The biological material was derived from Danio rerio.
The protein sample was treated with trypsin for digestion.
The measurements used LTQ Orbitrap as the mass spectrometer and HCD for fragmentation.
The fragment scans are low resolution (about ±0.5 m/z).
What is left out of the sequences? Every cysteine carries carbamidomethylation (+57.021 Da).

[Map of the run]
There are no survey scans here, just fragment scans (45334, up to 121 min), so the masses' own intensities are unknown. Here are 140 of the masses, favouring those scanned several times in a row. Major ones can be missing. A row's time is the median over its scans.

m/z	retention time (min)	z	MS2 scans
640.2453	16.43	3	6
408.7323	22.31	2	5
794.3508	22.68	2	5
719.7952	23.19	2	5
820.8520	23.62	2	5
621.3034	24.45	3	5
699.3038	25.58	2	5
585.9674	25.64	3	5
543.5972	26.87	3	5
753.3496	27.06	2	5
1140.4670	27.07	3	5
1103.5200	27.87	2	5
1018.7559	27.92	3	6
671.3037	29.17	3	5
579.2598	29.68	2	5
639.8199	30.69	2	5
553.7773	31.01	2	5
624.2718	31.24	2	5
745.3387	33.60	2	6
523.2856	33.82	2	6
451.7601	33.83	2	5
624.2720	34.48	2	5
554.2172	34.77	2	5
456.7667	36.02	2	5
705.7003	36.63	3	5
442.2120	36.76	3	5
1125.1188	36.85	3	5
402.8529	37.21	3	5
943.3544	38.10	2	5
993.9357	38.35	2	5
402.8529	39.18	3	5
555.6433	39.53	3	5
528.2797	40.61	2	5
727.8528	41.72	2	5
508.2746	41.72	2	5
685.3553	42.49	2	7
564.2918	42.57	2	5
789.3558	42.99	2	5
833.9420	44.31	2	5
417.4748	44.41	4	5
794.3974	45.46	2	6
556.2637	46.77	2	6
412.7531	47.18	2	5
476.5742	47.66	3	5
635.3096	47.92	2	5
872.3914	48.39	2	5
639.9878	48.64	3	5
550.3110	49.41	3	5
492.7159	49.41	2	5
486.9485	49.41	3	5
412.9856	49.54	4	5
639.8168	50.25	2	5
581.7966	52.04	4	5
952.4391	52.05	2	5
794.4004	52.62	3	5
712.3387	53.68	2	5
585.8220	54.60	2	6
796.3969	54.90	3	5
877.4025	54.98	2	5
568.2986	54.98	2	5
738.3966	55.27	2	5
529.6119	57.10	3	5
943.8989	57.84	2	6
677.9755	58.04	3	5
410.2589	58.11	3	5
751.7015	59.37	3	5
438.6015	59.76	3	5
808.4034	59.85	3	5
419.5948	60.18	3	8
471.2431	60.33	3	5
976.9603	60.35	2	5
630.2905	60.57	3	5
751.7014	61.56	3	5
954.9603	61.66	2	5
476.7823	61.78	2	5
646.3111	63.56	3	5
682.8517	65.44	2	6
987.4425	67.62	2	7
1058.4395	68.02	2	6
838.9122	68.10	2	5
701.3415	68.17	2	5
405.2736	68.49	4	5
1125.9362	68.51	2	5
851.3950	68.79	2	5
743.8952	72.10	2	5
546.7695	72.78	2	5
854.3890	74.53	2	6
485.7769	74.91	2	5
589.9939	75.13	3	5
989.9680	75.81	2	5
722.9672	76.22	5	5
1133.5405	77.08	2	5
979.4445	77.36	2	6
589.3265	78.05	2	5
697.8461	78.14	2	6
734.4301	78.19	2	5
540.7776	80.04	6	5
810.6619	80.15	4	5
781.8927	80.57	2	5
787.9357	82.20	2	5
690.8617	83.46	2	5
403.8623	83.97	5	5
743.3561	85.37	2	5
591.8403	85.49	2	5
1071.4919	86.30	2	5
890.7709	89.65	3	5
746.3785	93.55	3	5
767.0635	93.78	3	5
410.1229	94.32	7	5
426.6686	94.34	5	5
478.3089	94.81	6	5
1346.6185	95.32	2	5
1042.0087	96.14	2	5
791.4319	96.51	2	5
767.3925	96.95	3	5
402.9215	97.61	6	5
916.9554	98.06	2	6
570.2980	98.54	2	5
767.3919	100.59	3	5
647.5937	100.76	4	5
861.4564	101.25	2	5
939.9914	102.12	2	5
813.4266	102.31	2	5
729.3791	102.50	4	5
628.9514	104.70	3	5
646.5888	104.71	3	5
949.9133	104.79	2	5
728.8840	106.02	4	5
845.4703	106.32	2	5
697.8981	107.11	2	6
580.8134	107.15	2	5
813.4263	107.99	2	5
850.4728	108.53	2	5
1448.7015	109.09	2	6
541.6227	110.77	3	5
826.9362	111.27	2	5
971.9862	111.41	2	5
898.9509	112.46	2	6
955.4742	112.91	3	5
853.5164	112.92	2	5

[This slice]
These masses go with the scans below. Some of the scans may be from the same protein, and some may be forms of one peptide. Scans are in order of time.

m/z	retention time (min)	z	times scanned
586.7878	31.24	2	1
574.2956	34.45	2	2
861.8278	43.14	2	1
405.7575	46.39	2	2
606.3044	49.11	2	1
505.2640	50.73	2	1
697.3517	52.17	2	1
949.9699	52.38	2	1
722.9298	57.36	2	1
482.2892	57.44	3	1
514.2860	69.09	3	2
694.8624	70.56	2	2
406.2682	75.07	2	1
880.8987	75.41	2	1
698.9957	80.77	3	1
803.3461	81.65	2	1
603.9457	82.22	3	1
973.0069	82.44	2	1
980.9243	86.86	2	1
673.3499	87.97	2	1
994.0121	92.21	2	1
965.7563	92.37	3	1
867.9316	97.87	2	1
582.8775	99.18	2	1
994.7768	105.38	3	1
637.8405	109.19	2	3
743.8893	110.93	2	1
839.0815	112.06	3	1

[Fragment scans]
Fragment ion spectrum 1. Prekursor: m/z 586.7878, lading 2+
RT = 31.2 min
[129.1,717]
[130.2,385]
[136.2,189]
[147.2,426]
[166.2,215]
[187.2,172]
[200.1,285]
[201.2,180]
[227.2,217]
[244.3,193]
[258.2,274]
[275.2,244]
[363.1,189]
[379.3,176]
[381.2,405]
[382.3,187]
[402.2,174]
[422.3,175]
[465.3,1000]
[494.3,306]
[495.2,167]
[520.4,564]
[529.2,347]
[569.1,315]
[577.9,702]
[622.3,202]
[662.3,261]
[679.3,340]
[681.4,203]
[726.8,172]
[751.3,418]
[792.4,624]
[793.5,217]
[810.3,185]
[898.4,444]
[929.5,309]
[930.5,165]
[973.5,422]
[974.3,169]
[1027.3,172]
Interpretation: DQHLQEFQK
Posterior probability: 0.99
Source protein: a variant or close relative of Apolipoprotein A-IV (apoa4b.1, Q3B7G4)
Peak labels:
465.3	y7++
129.1	y1-H2O+
577.9	precursor-H2O++
792.4	y6+
898.4	b7+
147.2	y1+
751.3	b6+
381.2	b3+
529.2	y8++
679.3	y5+
929.5	y7+
494.3	b4+
258.2	y2-NH3+
662.3	y5-NH3+
275.2	y2+
793.5	y6+ M+1
227.2	b2-NH3+
622.3	b5+
244.3	b2+
363.1	b3-H2O+
422.3	y3+
930.5	y7+ M+1

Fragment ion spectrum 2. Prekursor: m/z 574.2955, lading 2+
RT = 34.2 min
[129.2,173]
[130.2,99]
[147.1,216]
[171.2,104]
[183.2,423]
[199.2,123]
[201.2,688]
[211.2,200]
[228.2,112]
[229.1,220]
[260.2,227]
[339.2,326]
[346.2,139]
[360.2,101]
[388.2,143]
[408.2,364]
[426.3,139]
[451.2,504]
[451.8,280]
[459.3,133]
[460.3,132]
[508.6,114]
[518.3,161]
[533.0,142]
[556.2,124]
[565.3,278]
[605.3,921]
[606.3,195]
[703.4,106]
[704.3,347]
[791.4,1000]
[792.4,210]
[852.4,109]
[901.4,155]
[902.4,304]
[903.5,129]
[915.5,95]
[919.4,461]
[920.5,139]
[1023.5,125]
Interpretation: EVQSVSEEIK
Posterior probability: 0.99
Source protein: Cytoskeleton-associated protein 4 (ckap4, Q6NW47)
Peak labels:
791.4	y7+
605.3	y5+
201.2	a2+
451.2	y8-H2O++
919.4	y8+
704.3	y6+
339.2	b3-H2O+
902.4	y8-NH3+
565.3	precursor-H2O++
260.2	y2+
229.1	b2+
147.1	y1+
792.4	y7+ M+1
211.2	b2-H2O+
606.3	y5+ M+1
129.2	y1-H2O+
518.3	y4+
901.4	y8-H2O+
920.5	y8+ M+1
426.3	b4-H2O+
903.5	y8-NH3+ M+1

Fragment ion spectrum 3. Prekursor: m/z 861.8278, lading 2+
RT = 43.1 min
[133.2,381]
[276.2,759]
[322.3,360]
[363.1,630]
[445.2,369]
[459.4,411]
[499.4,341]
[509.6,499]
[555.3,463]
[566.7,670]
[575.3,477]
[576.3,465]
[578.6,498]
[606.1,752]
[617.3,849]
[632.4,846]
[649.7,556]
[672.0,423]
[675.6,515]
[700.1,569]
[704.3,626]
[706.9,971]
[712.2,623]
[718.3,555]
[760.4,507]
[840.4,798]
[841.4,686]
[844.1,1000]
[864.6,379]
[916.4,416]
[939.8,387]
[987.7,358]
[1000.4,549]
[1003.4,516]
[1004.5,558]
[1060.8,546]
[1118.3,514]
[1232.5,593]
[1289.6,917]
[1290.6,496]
Interpretation: CDSAGDNYGATCEFR
Posterior probability: 0.99
Source protein: Sushi repeat-containing protein SRPX precursor (srpx, Q58ED3)
Peak labels:
1289.6	y11+
840.4	y7+
606.1	b6+
363.1	b3+
712.2	y5+
1232.5	y10+
1003.4	y8+
1290.6	y11+ M+1
133.2	a1+
322.3	y2+

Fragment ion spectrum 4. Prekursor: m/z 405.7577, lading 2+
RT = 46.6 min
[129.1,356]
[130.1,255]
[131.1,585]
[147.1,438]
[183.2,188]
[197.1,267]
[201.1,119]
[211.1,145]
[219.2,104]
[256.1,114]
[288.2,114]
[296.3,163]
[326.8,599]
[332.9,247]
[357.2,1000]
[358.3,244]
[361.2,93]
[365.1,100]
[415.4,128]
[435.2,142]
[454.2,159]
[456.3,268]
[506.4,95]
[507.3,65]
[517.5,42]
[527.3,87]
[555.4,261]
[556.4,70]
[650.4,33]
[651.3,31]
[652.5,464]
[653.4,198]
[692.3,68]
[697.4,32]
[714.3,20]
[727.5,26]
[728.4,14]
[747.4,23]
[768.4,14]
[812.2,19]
Interpretation: no reliable match

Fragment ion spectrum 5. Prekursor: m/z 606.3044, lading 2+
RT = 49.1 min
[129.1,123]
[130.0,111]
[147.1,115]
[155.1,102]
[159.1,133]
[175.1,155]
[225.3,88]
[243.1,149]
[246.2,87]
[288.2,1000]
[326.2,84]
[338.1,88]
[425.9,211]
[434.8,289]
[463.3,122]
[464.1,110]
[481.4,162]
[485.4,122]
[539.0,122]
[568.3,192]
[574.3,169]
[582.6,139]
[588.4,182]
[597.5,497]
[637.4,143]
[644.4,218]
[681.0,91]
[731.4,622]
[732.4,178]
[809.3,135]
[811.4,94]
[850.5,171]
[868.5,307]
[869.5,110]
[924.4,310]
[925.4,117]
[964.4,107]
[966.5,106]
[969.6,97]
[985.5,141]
Interpretation: (ac)-AETHSLQDLR
Posterior probability: 0.99
Source protein: Golgin subfamily A member 7 (golga7, A8E5H4)
Peak labels:
288.2	y2+
731.4	y6+
597.5	precursor-H2O++
924.4	b8+
868.5	y7+
434.8	y7++
644.4	y5+
568.3	b5+
732.4	y6+ M+1
175.1	y1+
243.1	b2+
809.3	b7+
463.3	b4-H2O+
485.4	y8++
925.4	b8+ M+1
869.5	y7+ M+1
969.6	y8+
326.2	b3-H2O+

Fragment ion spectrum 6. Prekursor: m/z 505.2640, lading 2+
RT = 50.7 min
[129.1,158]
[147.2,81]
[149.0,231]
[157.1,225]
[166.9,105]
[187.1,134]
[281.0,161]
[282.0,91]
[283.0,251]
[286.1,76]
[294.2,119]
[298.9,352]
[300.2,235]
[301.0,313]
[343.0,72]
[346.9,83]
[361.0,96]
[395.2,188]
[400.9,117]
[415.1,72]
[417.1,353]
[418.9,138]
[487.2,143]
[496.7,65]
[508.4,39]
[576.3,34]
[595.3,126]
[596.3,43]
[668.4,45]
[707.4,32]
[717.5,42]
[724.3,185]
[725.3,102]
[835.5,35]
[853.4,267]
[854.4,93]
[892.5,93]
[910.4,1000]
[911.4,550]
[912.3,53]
Interpretation: VGEESLTFK
Posterior probability: 0.99
Source protein: C-type mannose receptor 2 (mrc2, A0A286YBI9)
Peak labels:
910.4	y8+
911.4	y8+ M+1
853.4	y7+
157.1	b2+
395.2	y3+
724.3	y6+
129.1	a2+ or y1-H2O+
595.3	y5+
294.2	y2+
725.3	y6+ M+1
892.5	y8-H2O+
854.4	y7+ M+1
147.2	y1+
286.1	b3+
415.1	b4+
596.3	y5+ M+1
508.4	y4+
707.4	y6-NH3+

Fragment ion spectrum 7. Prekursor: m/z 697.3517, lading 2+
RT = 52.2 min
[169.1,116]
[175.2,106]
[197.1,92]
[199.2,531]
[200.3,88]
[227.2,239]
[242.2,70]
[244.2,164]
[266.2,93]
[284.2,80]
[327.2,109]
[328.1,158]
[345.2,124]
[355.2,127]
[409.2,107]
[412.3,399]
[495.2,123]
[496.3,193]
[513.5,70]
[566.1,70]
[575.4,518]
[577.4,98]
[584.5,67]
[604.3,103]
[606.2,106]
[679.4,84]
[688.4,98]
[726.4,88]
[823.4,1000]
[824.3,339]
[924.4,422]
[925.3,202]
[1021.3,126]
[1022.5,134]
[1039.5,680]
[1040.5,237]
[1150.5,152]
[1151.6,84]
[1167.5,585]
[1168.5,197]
Interpretation: LIQDTPTESSFR
Posterior probability: 0.99
Source protein: Carboxypeptidase D isoform X1 (cpda, A0ACD6B5H7)
Peak labels:
823.4	y7+
1039.5	y9+
1167.5	y10+
199.2	a2+
575.4	y10-H2O++
924.4	y8+
412.3	y7++
824.3	y7+ M+1
227.2	b2+
1040.5	y9+ M+1
925.3	y8+ M+1
1168.5	y10+ M+1
496.3	y4+
1150.5	y10-NH3+
1022.5	y9-NH3+
355.2	b3+
327.2	a3+
409.2	y3+
175.2	y1+
688.4	precursor-H2O++
726.4	y6+
1151.6	y10-NH3+ M+1
584.5	y10++

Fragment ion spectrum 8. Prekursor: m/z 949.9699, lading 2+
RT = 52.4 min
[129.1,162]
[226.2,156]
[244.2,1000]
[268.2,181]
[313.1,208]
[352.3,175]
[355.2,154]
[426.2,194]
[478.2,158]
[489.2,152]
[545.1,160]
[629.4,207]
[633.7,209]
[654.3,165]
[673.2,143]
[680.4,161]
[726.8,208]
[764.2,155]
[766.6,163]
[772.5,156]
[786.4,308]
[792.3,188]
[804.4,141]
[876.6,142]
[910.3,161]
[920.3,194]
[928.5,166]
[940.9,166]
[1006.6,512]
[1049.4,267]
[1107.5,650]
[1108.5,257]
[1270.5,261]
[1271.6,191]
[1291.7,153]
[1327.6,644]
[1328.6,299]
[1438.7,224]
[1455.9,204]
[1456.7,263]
Interpretation: LTASAQGYTSDSSSVTVPK
Posterior probability: 0.90
Source protein: Carboxypeptidase D isoform X1 (cpda, A0ACD6B5H7)
Peak labels:
244.2	y2+
1107.5	y11+
1327.6	y13+
1006.6	y10+
786.4	y8-H2O+
1328.6	y13+ M+1
1270.5	y12+
1108.5	y11+ M+1
1438.7	b15-NH3+ or y14-NH3+
629.4	b7+
1455.9	y14+ or b15+
426.2	b5-H2O+
1271.6	y12+ M+1
792.3	b8+
268.2	b3-H2O+
940.9	precursor-H2O++
129.1	y1-H2O+
226.2	y2-H2O+
355.2	b4-H2O+
876.6	b9-NH3+
804.4	y8+

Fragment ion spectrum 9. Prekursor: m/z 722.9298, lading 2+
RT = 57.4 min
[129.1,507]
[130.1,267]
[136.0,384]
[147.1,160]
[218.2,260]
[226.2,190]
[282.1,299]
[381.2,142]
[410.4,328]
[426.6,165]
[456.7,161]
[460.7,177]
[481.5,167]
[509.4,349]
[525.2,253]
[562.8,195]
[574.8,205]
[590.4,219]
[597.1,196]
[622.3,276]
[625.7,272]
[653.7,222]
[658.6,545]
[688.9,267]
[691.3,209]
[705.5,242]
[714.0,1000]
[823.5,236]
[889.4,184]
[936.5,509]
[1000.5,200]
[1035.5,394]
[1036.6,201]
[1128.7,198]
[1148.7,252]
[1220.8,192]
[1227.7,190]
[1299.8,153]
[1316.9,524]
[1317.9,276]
Interpretation: KPAIVLNTYQVAK
Posterior probability: 0.99
Source protein: Cytochrome P450 2AA9 (cyp2aa9, A0PGL8)
Peak labels:
714.0	precursor-H2O++
1316.9	y12+
936.5	y8+
129.1	y1-H2O+
1035.5	y9+
136.0	imm. Y
509.4	b5+
410.4	b4+
622.3	b6+
1317.9	y12+ M+1
218.2	y2+
1148.7	y10+
823.5	y7+
590.4	y5-H2O+
574.8	y10++
1036.6	y9+ M+1
1000.5	b9+
1128.7	b10+
1227.7	b11+
226.2	b2+
481.5	a5+
147.1	y1+
1299.8	y12-NH3+

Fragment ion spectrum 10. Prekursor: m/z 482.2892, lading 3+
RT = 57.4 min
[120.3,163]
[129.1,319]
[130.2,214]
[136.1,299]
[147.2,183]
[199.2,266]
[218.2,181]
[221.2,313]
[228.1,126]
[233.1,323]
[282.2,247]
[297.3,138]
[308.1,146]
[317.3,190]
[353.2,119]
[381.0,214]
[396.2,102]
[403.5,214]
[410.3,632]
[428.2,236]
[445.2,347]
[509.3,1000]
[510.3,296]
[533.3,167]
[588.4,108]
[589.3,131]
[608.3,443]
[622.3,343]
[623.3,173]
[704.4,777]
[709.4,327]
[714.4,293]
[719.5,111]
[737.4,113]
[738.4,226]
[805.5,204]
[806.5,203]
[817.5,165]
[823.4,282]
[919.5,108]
The same neutral mass as scan 9, in a different charge state and at about the same time. Shared peaks include scan 9's b4+, b5+, b6+, y1+, y2+ and y7+.
Interpretation: KPAIVLNTYQVAK
Posterior probability: 0.99
Source protein: Cytochrome P450 2AA9 (cyp2aa9, A0PGL8)
Peak labels:
509.3	b5+
410.3	b4+
608.3	y5+
445.2	y4+
622.3	b6+
709.4	y6+
129.1	y1-H2O+
136.1	imm. Y
510.3	b5+ M+1
823.4	y7+
428.2	y4-NH3+
317.3	y3+
147.2	y1+
218.2	y2+
623.3	b6+ M+1
297.3	b3+
719.5	b7-NH3+
919.5	y8-NH3+

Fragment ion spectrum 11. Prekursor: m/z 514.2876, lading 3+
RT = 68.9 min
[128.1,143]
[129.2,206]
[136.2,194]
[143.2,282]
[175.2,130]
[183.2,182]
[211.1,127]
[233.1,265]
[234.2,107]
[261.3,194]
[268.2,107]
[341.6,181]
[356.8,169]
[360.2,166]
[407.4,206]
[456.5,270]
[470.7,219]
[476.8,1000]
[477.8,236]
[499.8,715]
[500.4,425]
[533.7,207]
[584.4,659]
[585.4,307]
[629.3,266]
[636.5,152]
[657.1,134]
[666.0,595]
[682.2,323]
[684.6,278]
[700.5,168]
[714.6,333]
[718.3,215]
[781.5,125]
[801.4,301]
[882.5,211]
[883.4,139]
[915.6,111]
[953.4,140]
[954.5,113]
Interpretation: LPYTLATVHEIQR
Posterior probability: 0.98
Source protein: Cytochrome P450 2AA9 (cyp2aa9, A0PGL8)
Peak labels:
476.8	y12+++
584.4	y10++
666.0	y11++
714.6	y12++
682.2	y5+
882.5	y7+
533.7	y9++
261.3	y6+++
136.2	imm. Y
183.2	a2+
341.6	y5++
953.4	y8+
883.4	y7+ M+1
657.1	y11-H2O++
175.2	y1+
211.1	b2+
781.5	y6+

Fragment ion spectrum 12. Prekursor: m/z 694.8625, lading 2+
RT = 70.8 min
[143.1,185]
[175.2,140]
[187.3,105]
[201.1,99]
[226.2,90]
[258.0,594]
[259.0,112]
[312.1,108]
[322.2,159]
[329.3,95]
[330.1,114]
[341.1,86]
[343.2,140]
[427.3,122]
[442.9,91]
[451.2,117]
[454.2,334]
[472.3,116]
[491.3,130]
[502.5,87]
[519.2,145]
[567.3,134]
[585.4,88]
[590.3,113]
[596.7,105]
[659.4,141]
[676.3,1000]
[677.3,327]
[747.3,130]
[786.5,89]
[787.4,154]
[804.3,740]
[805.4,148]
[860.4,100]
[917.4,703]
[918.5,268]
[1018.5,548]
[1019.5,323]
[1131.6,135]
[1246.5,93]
Interpretation: AADLTIQPQEFR
Posterior probability: 0.99
Source protein: Carboxypeptidase D isoform X1 (cpda, A0ACD6B5H7)
Peak labels:
676.3	y5+
804.3	y6+
917.4	y7+
258.0	b3+
1018.5	y8+
454.2	b5-H2O+
677.3	y5+ M+1
1019.5	y8+ M+1
918.5	y7+ M+1
143.1	b2+
322.2	y2+
787.4	y6-NH3+
805.4	y6+ M+1
659.4	y11++ or y5-NH3+
343.2	a4+
175.2	y1+
1131.6	y9+
567.3	b6-H2O+
451.2	y3+
472.3	b5+
1246.5	y10+
786.5	y6-H2O+
585.4	b6+

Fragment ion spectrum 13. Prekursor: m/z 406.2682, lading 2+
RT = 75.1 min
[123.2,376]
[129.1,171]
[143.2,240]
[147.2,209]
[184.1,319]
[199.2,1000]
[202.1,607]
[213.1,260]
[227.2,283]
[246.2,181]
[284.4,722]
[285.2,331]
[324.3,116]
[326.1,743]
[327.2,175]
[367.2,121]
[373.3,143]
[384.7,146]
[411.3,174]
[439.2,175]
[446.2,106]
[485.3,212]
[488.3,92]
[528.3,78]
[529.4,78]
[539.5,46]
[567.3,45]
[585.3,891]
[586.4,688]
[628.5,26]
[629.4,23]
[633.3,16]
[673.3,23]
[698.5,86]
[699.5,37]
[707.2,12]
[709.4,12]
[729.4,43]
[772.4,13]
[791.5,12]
Interpretation: ILPDLIK
Posterior probability: 0.85
Could also be: none of these 0.15
Source protein: Glutamine--fructose-6-phosphate aminotransferase [isomerizing] 1 isoform X1 (gfpt1, A0AC58G7W6)
Peak labels:
199.2	a2+
585.3	y5+
227.2	b2+
147.2	y1+
439.2	b4+
411.3	a4+
129.1	y1-H2O+
373.3	y3+
324.3	b3+
488.3	y4+
698.5	y6+
567.3	y5-H2O+
699.5	y6+ M+1

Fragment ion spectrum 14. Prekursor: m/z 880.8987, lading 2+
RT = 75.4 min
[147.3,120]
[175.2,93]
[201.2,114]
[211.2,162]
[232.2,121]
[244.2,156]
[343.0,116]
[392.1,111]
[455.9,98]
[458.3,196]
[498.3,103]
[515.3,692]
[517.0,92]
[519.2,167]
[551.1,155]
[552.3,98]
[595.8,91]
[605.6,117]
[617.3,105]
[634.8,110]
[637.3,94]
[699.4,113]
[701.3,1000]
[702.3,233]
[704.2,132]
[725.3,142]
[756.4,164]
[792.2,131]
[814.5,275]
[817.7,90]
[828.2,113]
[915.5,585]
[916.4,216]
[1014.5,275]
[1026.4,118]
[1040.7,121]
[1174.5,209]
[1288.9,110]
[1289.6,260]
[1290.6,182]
Interpretation: EVNEDCVTIWGPEGR
Posterior probability: 0.99
Source protein: C-type mannose receptor 2 (mrc2, A0A286YBI9)
Peak labels:
701.3	y6+
515.3	y5+
915.5	y8+
814.5	y7+
1014.5	y9+
1289.6	y11+
702.3	y6+ M+1
916.4	y8+ M+1
1174.5	y10+
458.3	y4+
1290.6	y11+ M+1
211.2	b2-H2O+
232.2	y2+
343.0	b3+
201.2	a2+
498.3	y5-NH3+
175.2	y1+

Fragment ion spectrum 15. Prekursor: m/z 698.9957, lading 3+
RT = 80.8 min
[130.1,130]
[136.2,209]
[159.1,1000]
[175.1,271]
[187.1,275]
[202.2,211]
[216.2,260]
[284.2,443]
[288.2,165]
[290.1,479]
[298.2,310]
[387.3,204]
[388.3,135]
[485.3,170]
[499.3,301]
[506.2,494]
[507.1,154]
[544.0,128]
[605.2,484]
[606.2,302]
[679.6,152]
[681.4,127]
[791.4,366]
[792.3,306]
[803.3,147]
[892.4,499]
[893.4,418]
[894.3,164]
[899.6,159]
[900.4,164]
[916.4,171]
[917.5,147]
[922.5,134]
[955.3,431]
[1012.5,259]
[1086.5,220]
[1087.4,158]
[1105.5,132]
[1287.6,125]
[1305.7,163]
Interpretation: SVGSGDHYLSTVTWVTDDR
Posterior probability: 0.99
Source protein: Fibroblast activation protein, alpha (fap, B0R1C4)
Peak labels:
159.1	imm. W
892.4	y7+
506.2	y4+
605.2	y5+
290.1	y2+
955.3	y17++
791.4	y6+
187.1	b2+
175.1	y1+
216.2	a3+
1086.5	b11-H2O+
136.2	imm. Y
916.4	b9+
1087.4	b11-H2O+ M+1
507.1	y4+ M+1
803.3	b8+
544.0	b11-H2O++

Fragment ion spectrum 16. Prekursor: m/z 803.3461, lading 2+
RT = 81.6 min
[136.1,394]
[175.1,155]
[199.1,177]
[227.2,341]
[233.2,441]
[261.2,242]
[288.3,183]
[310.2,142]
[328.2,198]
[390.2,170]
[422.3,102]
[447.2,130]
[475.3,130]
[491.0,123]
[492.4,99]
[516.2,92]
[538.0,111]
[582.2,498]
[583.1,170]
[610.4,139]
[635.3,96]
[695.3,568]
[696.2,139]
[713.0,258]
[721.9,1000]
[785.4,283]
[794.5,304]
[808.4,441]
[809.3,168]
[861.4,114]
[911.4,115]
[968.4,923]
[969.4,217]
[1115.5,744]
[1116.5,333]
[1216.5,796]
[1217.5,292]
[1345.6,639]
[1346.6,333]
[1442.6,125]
Interpretation: YPETFCIICCSR
Posterior probability: 0.99
Source protein: Cytochrome P450 2AA9 (cyp2aa9, A0PGL8)
Peak labels:
721.9	y11++
968.4	y7+
1216.5	y9+
1115.5	y8+
1345.6	y10+
695.3	y5+
582.2	y4+
808.4	y6+
233.2	a2+
1116.5	y8+ M+1
1346.6	y10+ M+1
794.5	precursor-H2O++
1217.5	y9+ M+1
713.0	y11-H2O++
261.2	b2+
969.4	y7+ M+1
390.2	b3+
583.1	y4+ M+1
809.3	y6+ M+1
175.1	y1+
610.4	a5+
696.2	y5+ M+1
1442.6	y11+
491.0	b4+
911.4	b7+
422.3	y3+

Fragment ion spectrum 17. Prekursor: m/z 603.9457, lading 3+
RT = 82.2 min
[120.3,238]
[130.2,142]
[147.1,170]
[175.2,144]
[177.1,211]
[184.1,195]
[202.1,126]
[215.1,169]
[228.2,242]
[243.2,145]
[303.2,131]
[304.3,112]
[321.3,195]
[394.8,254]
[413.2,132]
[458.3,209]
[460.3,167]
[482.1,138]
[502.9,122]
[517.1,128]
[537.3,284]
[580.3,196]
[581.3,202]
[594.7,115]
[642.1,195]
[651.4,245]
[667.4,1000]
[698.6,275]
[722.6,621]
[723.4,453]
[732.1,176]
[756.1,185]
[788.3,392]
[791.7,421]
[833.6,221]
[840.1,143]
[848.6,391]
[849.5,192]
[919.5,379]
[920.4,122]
Interpretation: GSGFQGDEIMHAIYER
Posterior probability: 0.99
Source protein: Fibroblast activation protein, alpha (fap, B0R1C4)
Peak labels:
667.4	y11++
788.3	y6+
919.5	y7+
537.3	y13+++
394.8	y6++
651.4	y5+
120.3	imm. F
833.6	y14++
581.3	y9++
580.3	y4+
184.1	b3-H2O+
460.3	y7++ or b5-NH3+
175.2	y1+
517.1	y8++
202.1	b3+
502.9	b10-H2O++
920.4	y7+ M+1

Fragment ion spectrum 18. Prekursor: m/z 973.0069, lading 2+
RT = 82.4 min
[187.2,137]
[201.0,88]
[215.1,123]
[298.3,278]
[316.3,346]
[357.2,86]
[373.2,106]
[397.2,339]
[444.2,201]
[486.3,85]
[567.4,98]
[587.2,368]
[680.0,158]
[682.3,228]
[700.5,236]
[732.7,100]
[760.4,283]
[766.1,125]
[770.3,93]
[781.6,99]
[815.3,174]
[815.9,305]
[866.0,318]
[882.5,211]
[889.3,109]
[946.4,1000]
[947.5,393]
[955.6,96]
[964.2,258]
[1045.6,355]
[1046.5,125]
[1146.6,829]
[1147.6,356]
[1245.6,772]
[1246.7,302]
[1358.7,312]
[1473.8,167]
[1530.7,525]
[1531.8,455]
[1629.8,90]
Interpretation: DVTVGDIVTVGECRPLSK
Posterior probability: 0.99
Source protein: Small ribosomal subunit protein uS17 (rps11, Q7ZV05)
Peak labels:
946.4	y8+
1146.6	y10+
1245.6	y11+
1530.7	y14+
1531.8	y14+ M+1
947.5	y8+ M+1
587.2	b6+
1147.6	y10+ M+1
1045.6	y9+
316.3	b3+
397.2	b4-H2O+
866.0	y16++
1358.7	y12+
815.9	y15++
1246.7	y11+ M+1
760.4	y6+
964.2	precursor-H2O++
700.5	b7+
682.3	b7-H2O+
882.5	b9-H2O+
444.2	y4+ or a5+
1473.8	y13+
680.0	y12++
187.2	a2+
766.1	y14++
1046.5	y9+ M+1
215.1	b2+
889.3	y7+
1629.8	y15+

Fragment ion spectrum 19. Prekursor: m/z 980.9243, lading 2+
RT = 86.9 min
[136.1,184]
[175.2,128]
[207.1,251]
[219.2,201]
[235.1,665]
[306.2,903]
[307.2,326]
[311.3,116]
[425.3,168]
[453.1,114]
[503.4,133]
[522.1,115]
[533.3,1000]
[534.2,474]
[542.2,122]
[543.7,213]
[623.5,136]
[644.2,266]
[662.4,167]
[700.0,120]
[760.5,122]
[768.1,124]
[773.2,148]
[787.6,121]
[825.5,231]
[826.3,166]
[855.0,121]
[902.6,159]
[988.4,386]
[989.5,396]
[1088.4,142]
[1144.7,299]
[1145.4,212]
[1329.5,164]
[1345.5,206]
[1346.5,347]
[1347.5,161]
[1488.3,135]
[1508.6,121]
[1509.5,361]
Interpretation: SFAFYSNGVYYEPECK
Posterior probability: 0.99
Source protein: Uncharacterized protein LOC550326 precursor (wu:fi12h07, F1R9W6)
Peak labels:
533.3	y4+
306.2	b3+
235.1	b2+
534.2	y4+ M+1
988.4	y7+
1144.7	y9+
644.2	y5-H2O+
207.1	a2+
825.5	y6+
1345.5	y11+
136.1	imm. Y
425.3	a4+
662.4	y5+
1508.6	y12+
855.0	y14-H2O++
453.1	b4+

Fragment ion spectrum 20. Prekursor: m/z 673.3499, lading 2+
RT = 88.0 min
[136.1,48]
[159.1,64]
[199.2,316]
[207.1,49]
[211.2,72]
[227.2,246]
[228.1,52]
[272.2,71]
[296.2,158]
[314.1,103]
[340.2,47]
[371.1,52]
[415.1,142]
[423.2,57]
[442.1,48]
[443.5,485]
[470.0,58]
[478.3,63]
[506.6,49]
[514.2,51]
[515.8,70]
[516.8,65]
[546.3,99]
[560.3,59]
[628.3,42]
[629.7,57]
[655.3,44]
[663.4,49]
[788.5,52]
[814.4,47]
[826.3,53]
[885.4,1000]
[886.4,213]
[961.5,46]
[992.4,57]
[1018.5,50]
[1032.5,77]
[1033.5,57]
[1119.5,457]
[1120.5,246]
Interpretation: LLSFPLENCPR
Posterior probability: 0.99
Source protein: Lysosomal acid phosphatase (acp2, Q5CZP5)
Peak labels:
885.4	y7+
443.5	y7++
1119.5	y9+
199.2	a2+
1120.5	y9+ M+1
227.2	b2+
886.4	y7+ M+1
296.2	b3-H2O+
415.1	y3-NH3+
314.1	b3+
546.3	y4+
1032.5	y8+
272.2	y2+
560.3	y9++
1033.5	y8+ M+1

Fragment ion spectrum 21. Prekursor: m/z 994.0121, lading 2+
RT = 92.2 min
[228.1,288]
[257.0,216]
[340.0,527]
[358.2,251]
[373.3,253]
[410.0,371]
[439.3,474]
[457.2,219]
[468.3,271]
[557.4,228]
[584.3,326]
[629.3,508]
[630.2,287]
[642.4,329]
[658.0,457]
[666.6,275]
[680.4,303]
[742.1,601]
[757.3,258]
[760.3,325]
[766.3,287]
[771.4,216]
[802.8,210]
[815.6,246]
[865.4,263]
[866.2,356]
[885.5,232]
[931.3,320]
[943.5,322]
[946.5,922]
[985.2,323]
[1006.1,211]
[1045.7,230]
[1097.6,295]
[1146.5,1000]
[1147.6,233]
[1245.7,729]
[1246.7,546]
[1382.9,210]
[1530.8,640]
Against scan 18, this peptide measures about 42.01 Da heavier. Recurring here: scan 18's y8+, y9+, y10+, y11+, y14+, y14++, y15++ and y16++. Shifted by that mass: that scan's b2+ to 257.0, b3+ to 358.2, b6+ to 629.3, b7+ to 742.1.
Interpretation: (ac)-DVTVGDIVTVGECRPLSK
Posterior probability: 0.85
Could also be: none of these 0.15
Source protein: Small ribosomal subunit protein uS17 (rps11, Q7ZV05)
Peak labels:
1146.5	y10+
946.5	y8+
1245.7	y11+
1530.8	y14+
742.1	b7+
1246.7	y11+ M+1
340.0	b3-H2O+
629.3	b6+
439.3	b4-H2O+
866.2	y16++
760.3	y6+
985.2	precursor-H2O++
766.3	y14++
358.2	b3+
815.6	y15++
1147.6	y10+ M+1
1045.7	y9+
457.2	b4+
257.0	b2+

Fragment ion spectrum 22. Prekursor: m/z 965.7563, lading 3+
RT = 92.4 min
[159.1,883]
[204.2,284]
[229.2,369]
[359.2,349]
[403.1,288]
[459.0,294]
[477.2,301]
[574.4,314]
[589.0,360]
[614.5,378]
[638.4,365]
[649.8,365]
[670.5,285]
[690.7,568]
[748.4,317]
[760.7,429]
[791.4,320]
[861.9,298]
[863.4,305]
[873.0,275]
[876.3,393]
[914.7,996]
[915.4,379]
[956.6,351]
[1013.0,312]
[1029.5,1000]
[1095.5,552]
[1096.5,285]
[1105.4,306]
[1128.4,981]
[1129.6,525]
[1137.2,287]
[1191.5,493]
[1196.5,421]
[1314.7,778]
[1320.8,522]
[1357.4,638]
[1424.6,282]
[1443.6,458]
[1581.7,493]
Interpretation: VEEEPESHEDTGLEWVDFEEAQYK
Posterior probability: 0.90
Source protein: C-type mannose receptor 2 (mrc2, A0A286YBI9)
Peak labels:
1029.5	y8+
914.7	y7+
1128.4	y9+
159.1	imm. W
1314.7	y10+
1581.7	b14+
1443.6	y11+
915.4	y15++
229.2	b2+
638.4	y5+
791.4	b14++
670.5	b12++
1424.6	a13+

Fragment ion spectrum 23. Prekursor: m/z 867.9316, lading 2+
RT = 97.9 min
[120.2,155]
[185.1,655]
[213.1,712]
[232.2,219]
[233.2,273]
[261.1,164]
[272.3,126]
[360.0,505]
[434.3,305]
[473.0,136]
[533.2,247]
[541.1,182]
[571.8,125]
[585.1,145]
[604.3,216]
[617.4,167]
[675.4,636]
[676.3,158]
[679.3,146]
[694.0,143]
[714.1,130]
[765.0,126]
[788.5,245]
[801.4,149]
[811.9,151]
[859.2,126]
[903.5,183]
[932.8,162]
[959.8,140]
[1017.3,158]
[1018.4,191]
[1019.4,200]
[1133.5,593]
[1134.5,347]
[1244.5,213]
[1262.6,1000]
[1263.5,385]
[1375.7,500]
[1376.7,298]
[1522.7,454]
Interpretation: VIFLEDDDIAAVSDGR
Posterior probability: 0.99
Source protein: Glutamine--fructose-6-phosphate aminotransferase [isomerizing] 1 isoform X1 (gfpt1, A0AC58G7W6)
Peak labels:
1262.6	y12+
213.1	b2+
185.1	a2+
675.4	y7+
1133.5	y11+
360.0	b3+
1375.7	y13+
1522.7	y14+
1263.5	y12+ M+1
1134.5	y11+ M+1
434.3	y4+
1376.7	y13+ M+1
533.2	y5+
788.5	y8+
232.2	y2+
604.3	y6+
1244.5	y12-H2O+
1018.4	y10+
903.5	y9+
676.3	y7+ M+1
120.2	imm. F
679.3	y13-H2O++
473.0	b4+
859.2	precursor-H2O++

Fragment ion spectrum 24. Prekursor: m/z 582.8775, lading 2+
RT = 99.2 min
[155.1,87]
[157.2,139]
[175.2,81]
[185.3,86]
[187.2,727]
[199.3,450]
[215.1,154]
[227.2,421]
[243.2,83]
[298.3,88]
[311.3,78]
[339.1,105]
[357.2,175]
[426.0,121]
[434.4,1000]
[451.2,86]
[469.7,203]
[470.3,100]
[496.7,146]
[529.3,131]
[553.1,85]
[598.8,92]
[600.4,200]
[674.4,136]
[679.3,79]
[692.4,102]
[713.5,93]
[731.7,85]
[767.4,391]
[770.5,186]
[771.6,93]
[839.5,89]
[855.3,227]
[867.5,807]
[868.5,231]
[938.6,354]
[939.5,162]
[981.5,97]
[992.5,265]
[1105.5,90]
Interpretation: LIAPGLALQLR
Posterior probability: 0.99
Source protein: Sushi repeat-containing protein SRPX precursor (srpx, Q58ED3)
Peak labels:
434.4	y8++
867.5	y8+
199.3	a2+
227.2	b2+
938.6	y9+
868.5	y8+ M+1
600.4	y5+
770.5	y7+
357.2	y6++
939.5	y9+ M+1
157.2	y1-H2O+
529.3	y4+
771.6	y7+ M+1
713.5	y6+
298.3	b3+
175.2	y1+

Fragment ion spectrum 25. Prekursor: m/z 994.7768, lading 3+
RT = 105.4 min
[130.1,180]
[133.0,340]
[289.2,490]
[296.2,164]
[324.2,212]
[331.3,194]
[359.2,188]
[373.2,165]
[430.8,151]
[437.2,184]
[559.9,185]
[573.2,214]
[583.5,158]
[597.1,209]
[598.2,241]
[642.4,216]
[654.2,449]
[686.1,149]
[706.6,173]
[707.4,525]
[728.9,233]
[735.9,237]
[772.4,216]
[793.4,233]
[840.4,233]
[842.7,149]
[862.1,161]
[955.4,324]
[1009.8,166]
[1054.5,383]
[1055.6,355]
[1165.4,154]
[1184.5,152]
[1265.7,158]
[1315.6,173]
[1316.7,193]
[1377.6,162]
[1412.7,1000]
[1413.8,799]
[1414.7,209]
Interpretation: CYICPVCETVCQPGGFVDSVSGSIYK
Posterior probability: 0.90
Source protein: Uncharacterized protein isoform X1 (LOC100007086, A0A8M9PFI0)
Peak labels:
1412.7	y14+
1413.8	y14+ M+1
707.4	y14++
654.2	y6+
1054.5	y10+
133.0	a1+
955.4	y9+
793.4	b6+
840.4	y8+
324.2	b2+
597.1	b4+
437.2	b3+
130.1	y1-NH3+
1315.6	y13+
1165.4	b9-H2O+ or b20++
1184.5	y11-NH3+ or y22-H2O++

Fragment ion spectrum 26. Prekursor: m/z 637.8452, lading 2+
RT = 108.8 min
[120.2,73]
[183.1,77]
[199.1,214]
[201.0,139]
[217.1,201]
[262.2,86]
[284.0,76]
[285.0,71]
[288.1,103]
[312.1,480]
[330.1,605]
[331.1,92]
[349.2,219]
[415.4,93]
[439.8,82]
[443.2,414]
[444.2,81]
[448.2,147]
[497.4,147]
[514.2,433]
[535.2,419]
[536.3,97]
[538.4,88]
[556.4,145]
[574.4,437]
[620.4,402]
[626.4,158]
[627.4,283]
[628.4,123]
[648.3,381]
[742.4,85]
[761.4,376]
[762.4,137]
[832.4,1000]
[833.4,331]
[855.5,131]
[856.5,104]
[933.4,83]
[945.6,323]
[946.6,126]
Interpretation: (ac)-ASEIALLSVSDK
Posterior probability: 0.99
Source protein: Bifunctional purine biosynthesis protein ATIC (atic, B3DKL0)
Peak labels:
832.4	y8+
330.1	b3+
312.1	b3-H2O+
514.2	b5+
535.2	y5+
443.2	b4+
648.3	y6+
761.4	y7+
833.4	y8+ M+1
945.6	y9+
627.4	b6+
349.2	y3+
448.2	y4+
201.0	b2+
762.4	y7+ M+1
946.6	y9+ M+1
628.4	b6+ M+1
536.3	y5+ M+1
262.2	y2+
444.2	b4+ M+1
183.1	b2-H2O+

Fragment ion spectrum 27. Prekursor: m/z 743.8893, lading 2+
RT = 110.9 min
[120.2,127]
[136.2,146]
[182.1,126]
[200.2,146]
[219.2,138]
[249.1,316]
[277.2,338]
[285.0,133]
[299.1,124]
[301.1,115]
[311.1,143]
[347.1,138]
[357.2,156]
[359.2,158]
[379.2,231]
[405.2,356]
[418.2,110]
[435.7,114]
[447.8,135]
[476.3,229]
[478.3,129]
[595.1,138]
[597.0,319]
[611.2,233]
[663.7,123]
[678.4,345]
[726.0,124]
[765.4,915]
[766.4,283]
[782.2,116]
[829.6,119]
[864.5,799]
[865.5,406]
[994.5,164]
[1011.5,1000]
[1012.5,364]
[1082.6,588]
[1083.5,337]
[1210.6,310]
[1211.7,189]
Interpretation: FEQAFVSSLVFGR
Posterior probability: 0.99
Source protein: C-type mannose receptor 2 (mrc2, A0A286YBI9)
Peak labels:
1011.5	y9+
765.4	y7+
864.5	y8+
1082.6	y10+
865.5	y8+ M+1
1012.5	y9+ M+1
405.2	b3+
678.4	y6+
277.2	b2+
1083.5	y10+ M+1
249.1	a2+
1210.6	y11+
766.4	y7+ M+1
379.2	y3+
476.3	b4+
1211.7	y11+ M+1
994.5	y9-NH3+
478.3	y4+

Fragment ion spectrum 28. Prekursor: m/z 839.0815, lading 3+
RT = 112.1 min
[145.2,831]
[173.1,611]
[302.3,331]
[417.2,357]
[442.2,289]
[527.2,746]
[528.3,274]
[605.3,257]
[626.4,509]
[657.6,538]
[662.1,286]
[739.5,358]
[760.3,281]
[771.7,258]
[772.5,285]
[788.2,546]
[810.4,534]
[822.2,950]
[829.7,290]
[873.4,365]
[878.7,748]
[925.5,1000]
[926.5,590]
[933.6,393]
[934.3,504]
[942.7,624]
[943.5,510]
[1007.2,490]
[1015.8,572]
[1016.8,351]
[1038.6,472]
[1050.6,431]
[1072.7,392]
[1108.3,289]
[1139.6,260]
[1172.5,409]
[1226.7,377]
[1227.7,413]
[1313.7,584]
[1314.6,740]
Interpretation: TAEDSQQLTDISSTLDALVSQHR
Posterior probability: 0.99
Source protein: Cytoskeleton-associated protein 4 (ckap4, Q6NW47)
Peak labels:
925.5	y8+
822.2	y15++
145.2	a2+
878.7	y16++
527.2	y4+
942.7	y17++
173.1	b2+
926.5	y8+ M+1
1313.7	y12+
657.6	y12++
810.4	y7+
626.4	y5+
1038.6	y9+
1172.5	y21++
1226.7	y11+
873.4	b8+
739.5	b14++ or y6+
417.2	b4+
760.3	b7+
528.3	y4+ M+1
1139.6	y10+
771.7	y14++
605.3	y11-NH3++ or y11-H2O++

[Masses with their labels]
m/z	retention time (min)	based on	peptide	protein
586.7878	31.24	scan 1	DQHLQEFQK	a variant or close relative of apoa4b.1
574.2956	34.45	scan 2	EVQSVSEEIK	ckap4
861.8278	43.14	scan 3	CDSAGDNYGATCEFR	srpx
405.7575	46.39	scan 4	not assigned	-
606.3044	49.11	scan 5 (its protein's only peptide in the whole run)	(ac)-AETHSLQDLR	golga7 (rests on one peptide)
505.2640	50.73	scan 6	VGEESLTFK	mrc2
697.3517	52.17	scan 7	LIQDTPTESSFR	cpda
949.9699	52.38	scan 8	LTASAQGYTSDSSSVTVPK	cpda
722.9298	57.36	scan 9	KPAIVLNTYQVAK	cyp2aa9
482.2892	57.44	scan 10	KPAIVLNTYQVAK	cyp2aa9
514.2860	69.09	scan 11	LPYTLATVHEIQR	cyp2aa9
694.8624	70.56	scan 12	AADLTIQPQEFR	cpda
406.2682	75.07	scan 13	ILPDLIK	gfpt1
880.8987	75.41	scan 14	EVNEDCVTIWGPEGR	mrc2
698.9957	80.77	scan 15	SVGSGDHYLSTVTWVTDDR	fap
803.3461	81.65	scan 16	YPETFCIICCSR	cyp2aa9
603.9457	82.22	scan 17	GSGFQGDEIMHAIYER	fap
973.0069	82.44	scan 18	DVTVGDIVTVGECRPLSK	rps11
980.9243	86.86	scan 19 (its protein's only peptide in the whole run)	SFAFYSNGVYYEPECK	wu:fi12h07 (rests on one peptide)
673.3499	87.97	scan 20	LLSFPLENCPR	acp2
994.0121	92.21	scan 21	(ac)-DVTVGDIVTVGECRPLSK	rps11
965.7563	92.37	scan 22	VEEEPESHEDTGLEWVDFEEAQYK	mrc2
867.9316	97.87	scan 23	VIFLEDDDIAAVSDGR	gfpt1
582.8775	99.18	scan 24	LIAPGLALQLR	srpx
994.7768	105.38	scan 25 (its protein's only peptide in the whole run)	CYICPVCETVCQPGGFVDSVSGSIYK	Uncharacterized protein isoform X1 (A0A8M9PFI0) (rests on one peptide)
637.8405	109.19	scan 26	(ac)-ASEIALLSVSDK	atic
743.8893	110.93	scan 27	FEQAFVSSLVFGR	mrc2
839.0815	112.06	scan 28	TAEDSQQLTDISSTLDALVSQHR	ckap4

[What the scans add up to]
- Scans 2 and 28: 2 peptides of Cytoskeleton-associated protein 4 (ckap4, Q6NW47). These scans cover residues 259-268 and 333-355 of its 421 residues.
- Scans 3 and 24: 2 peptides of Sushi repeat-containing protein SRPX precursor (srpx, Q58ED3). These scans cover residues 261-275 and 380-390 of its 448 residues.
- Scans 6, 14, 22 and 27: 4 peptides of C-type mannose receptor 2 (mrc2, A0A286YBI9). These scans cover residues 482-496, 540-548, 568-580 and 812-835 of its 1473 residues.
- Scans 7, 8 and 12: 3 peptides of Carboxypeptidase D isoform X1 (cpda, A0ACD6B5H7). These scans cover residues 462-473, 814-832 and 884-895 of its 1350 residues.
- Scans 9, 10, 11 and 16: 3 peptides of Cytochrome P450 2AA9 (cyp2aa9, A0PGL8). These scans cover residues 80-92, 351-363 and 484-495 of its 499 residues.
- Scans 13 and 23: 2 peptides of Glutamine--fructose-6-phosphate aminotransferase [isomerizing] 1 isoform X1 (gfpt1, A0AC58G7W6). These scans cover residues 274-289 and 513-519 of its 707 residues.
- Scans 15 and 17: 2 peptides of Fibroblast activation protein, alpha (fap, B0R1C4). These scans cover residues 280-298 and 568-583 of its 750 residues.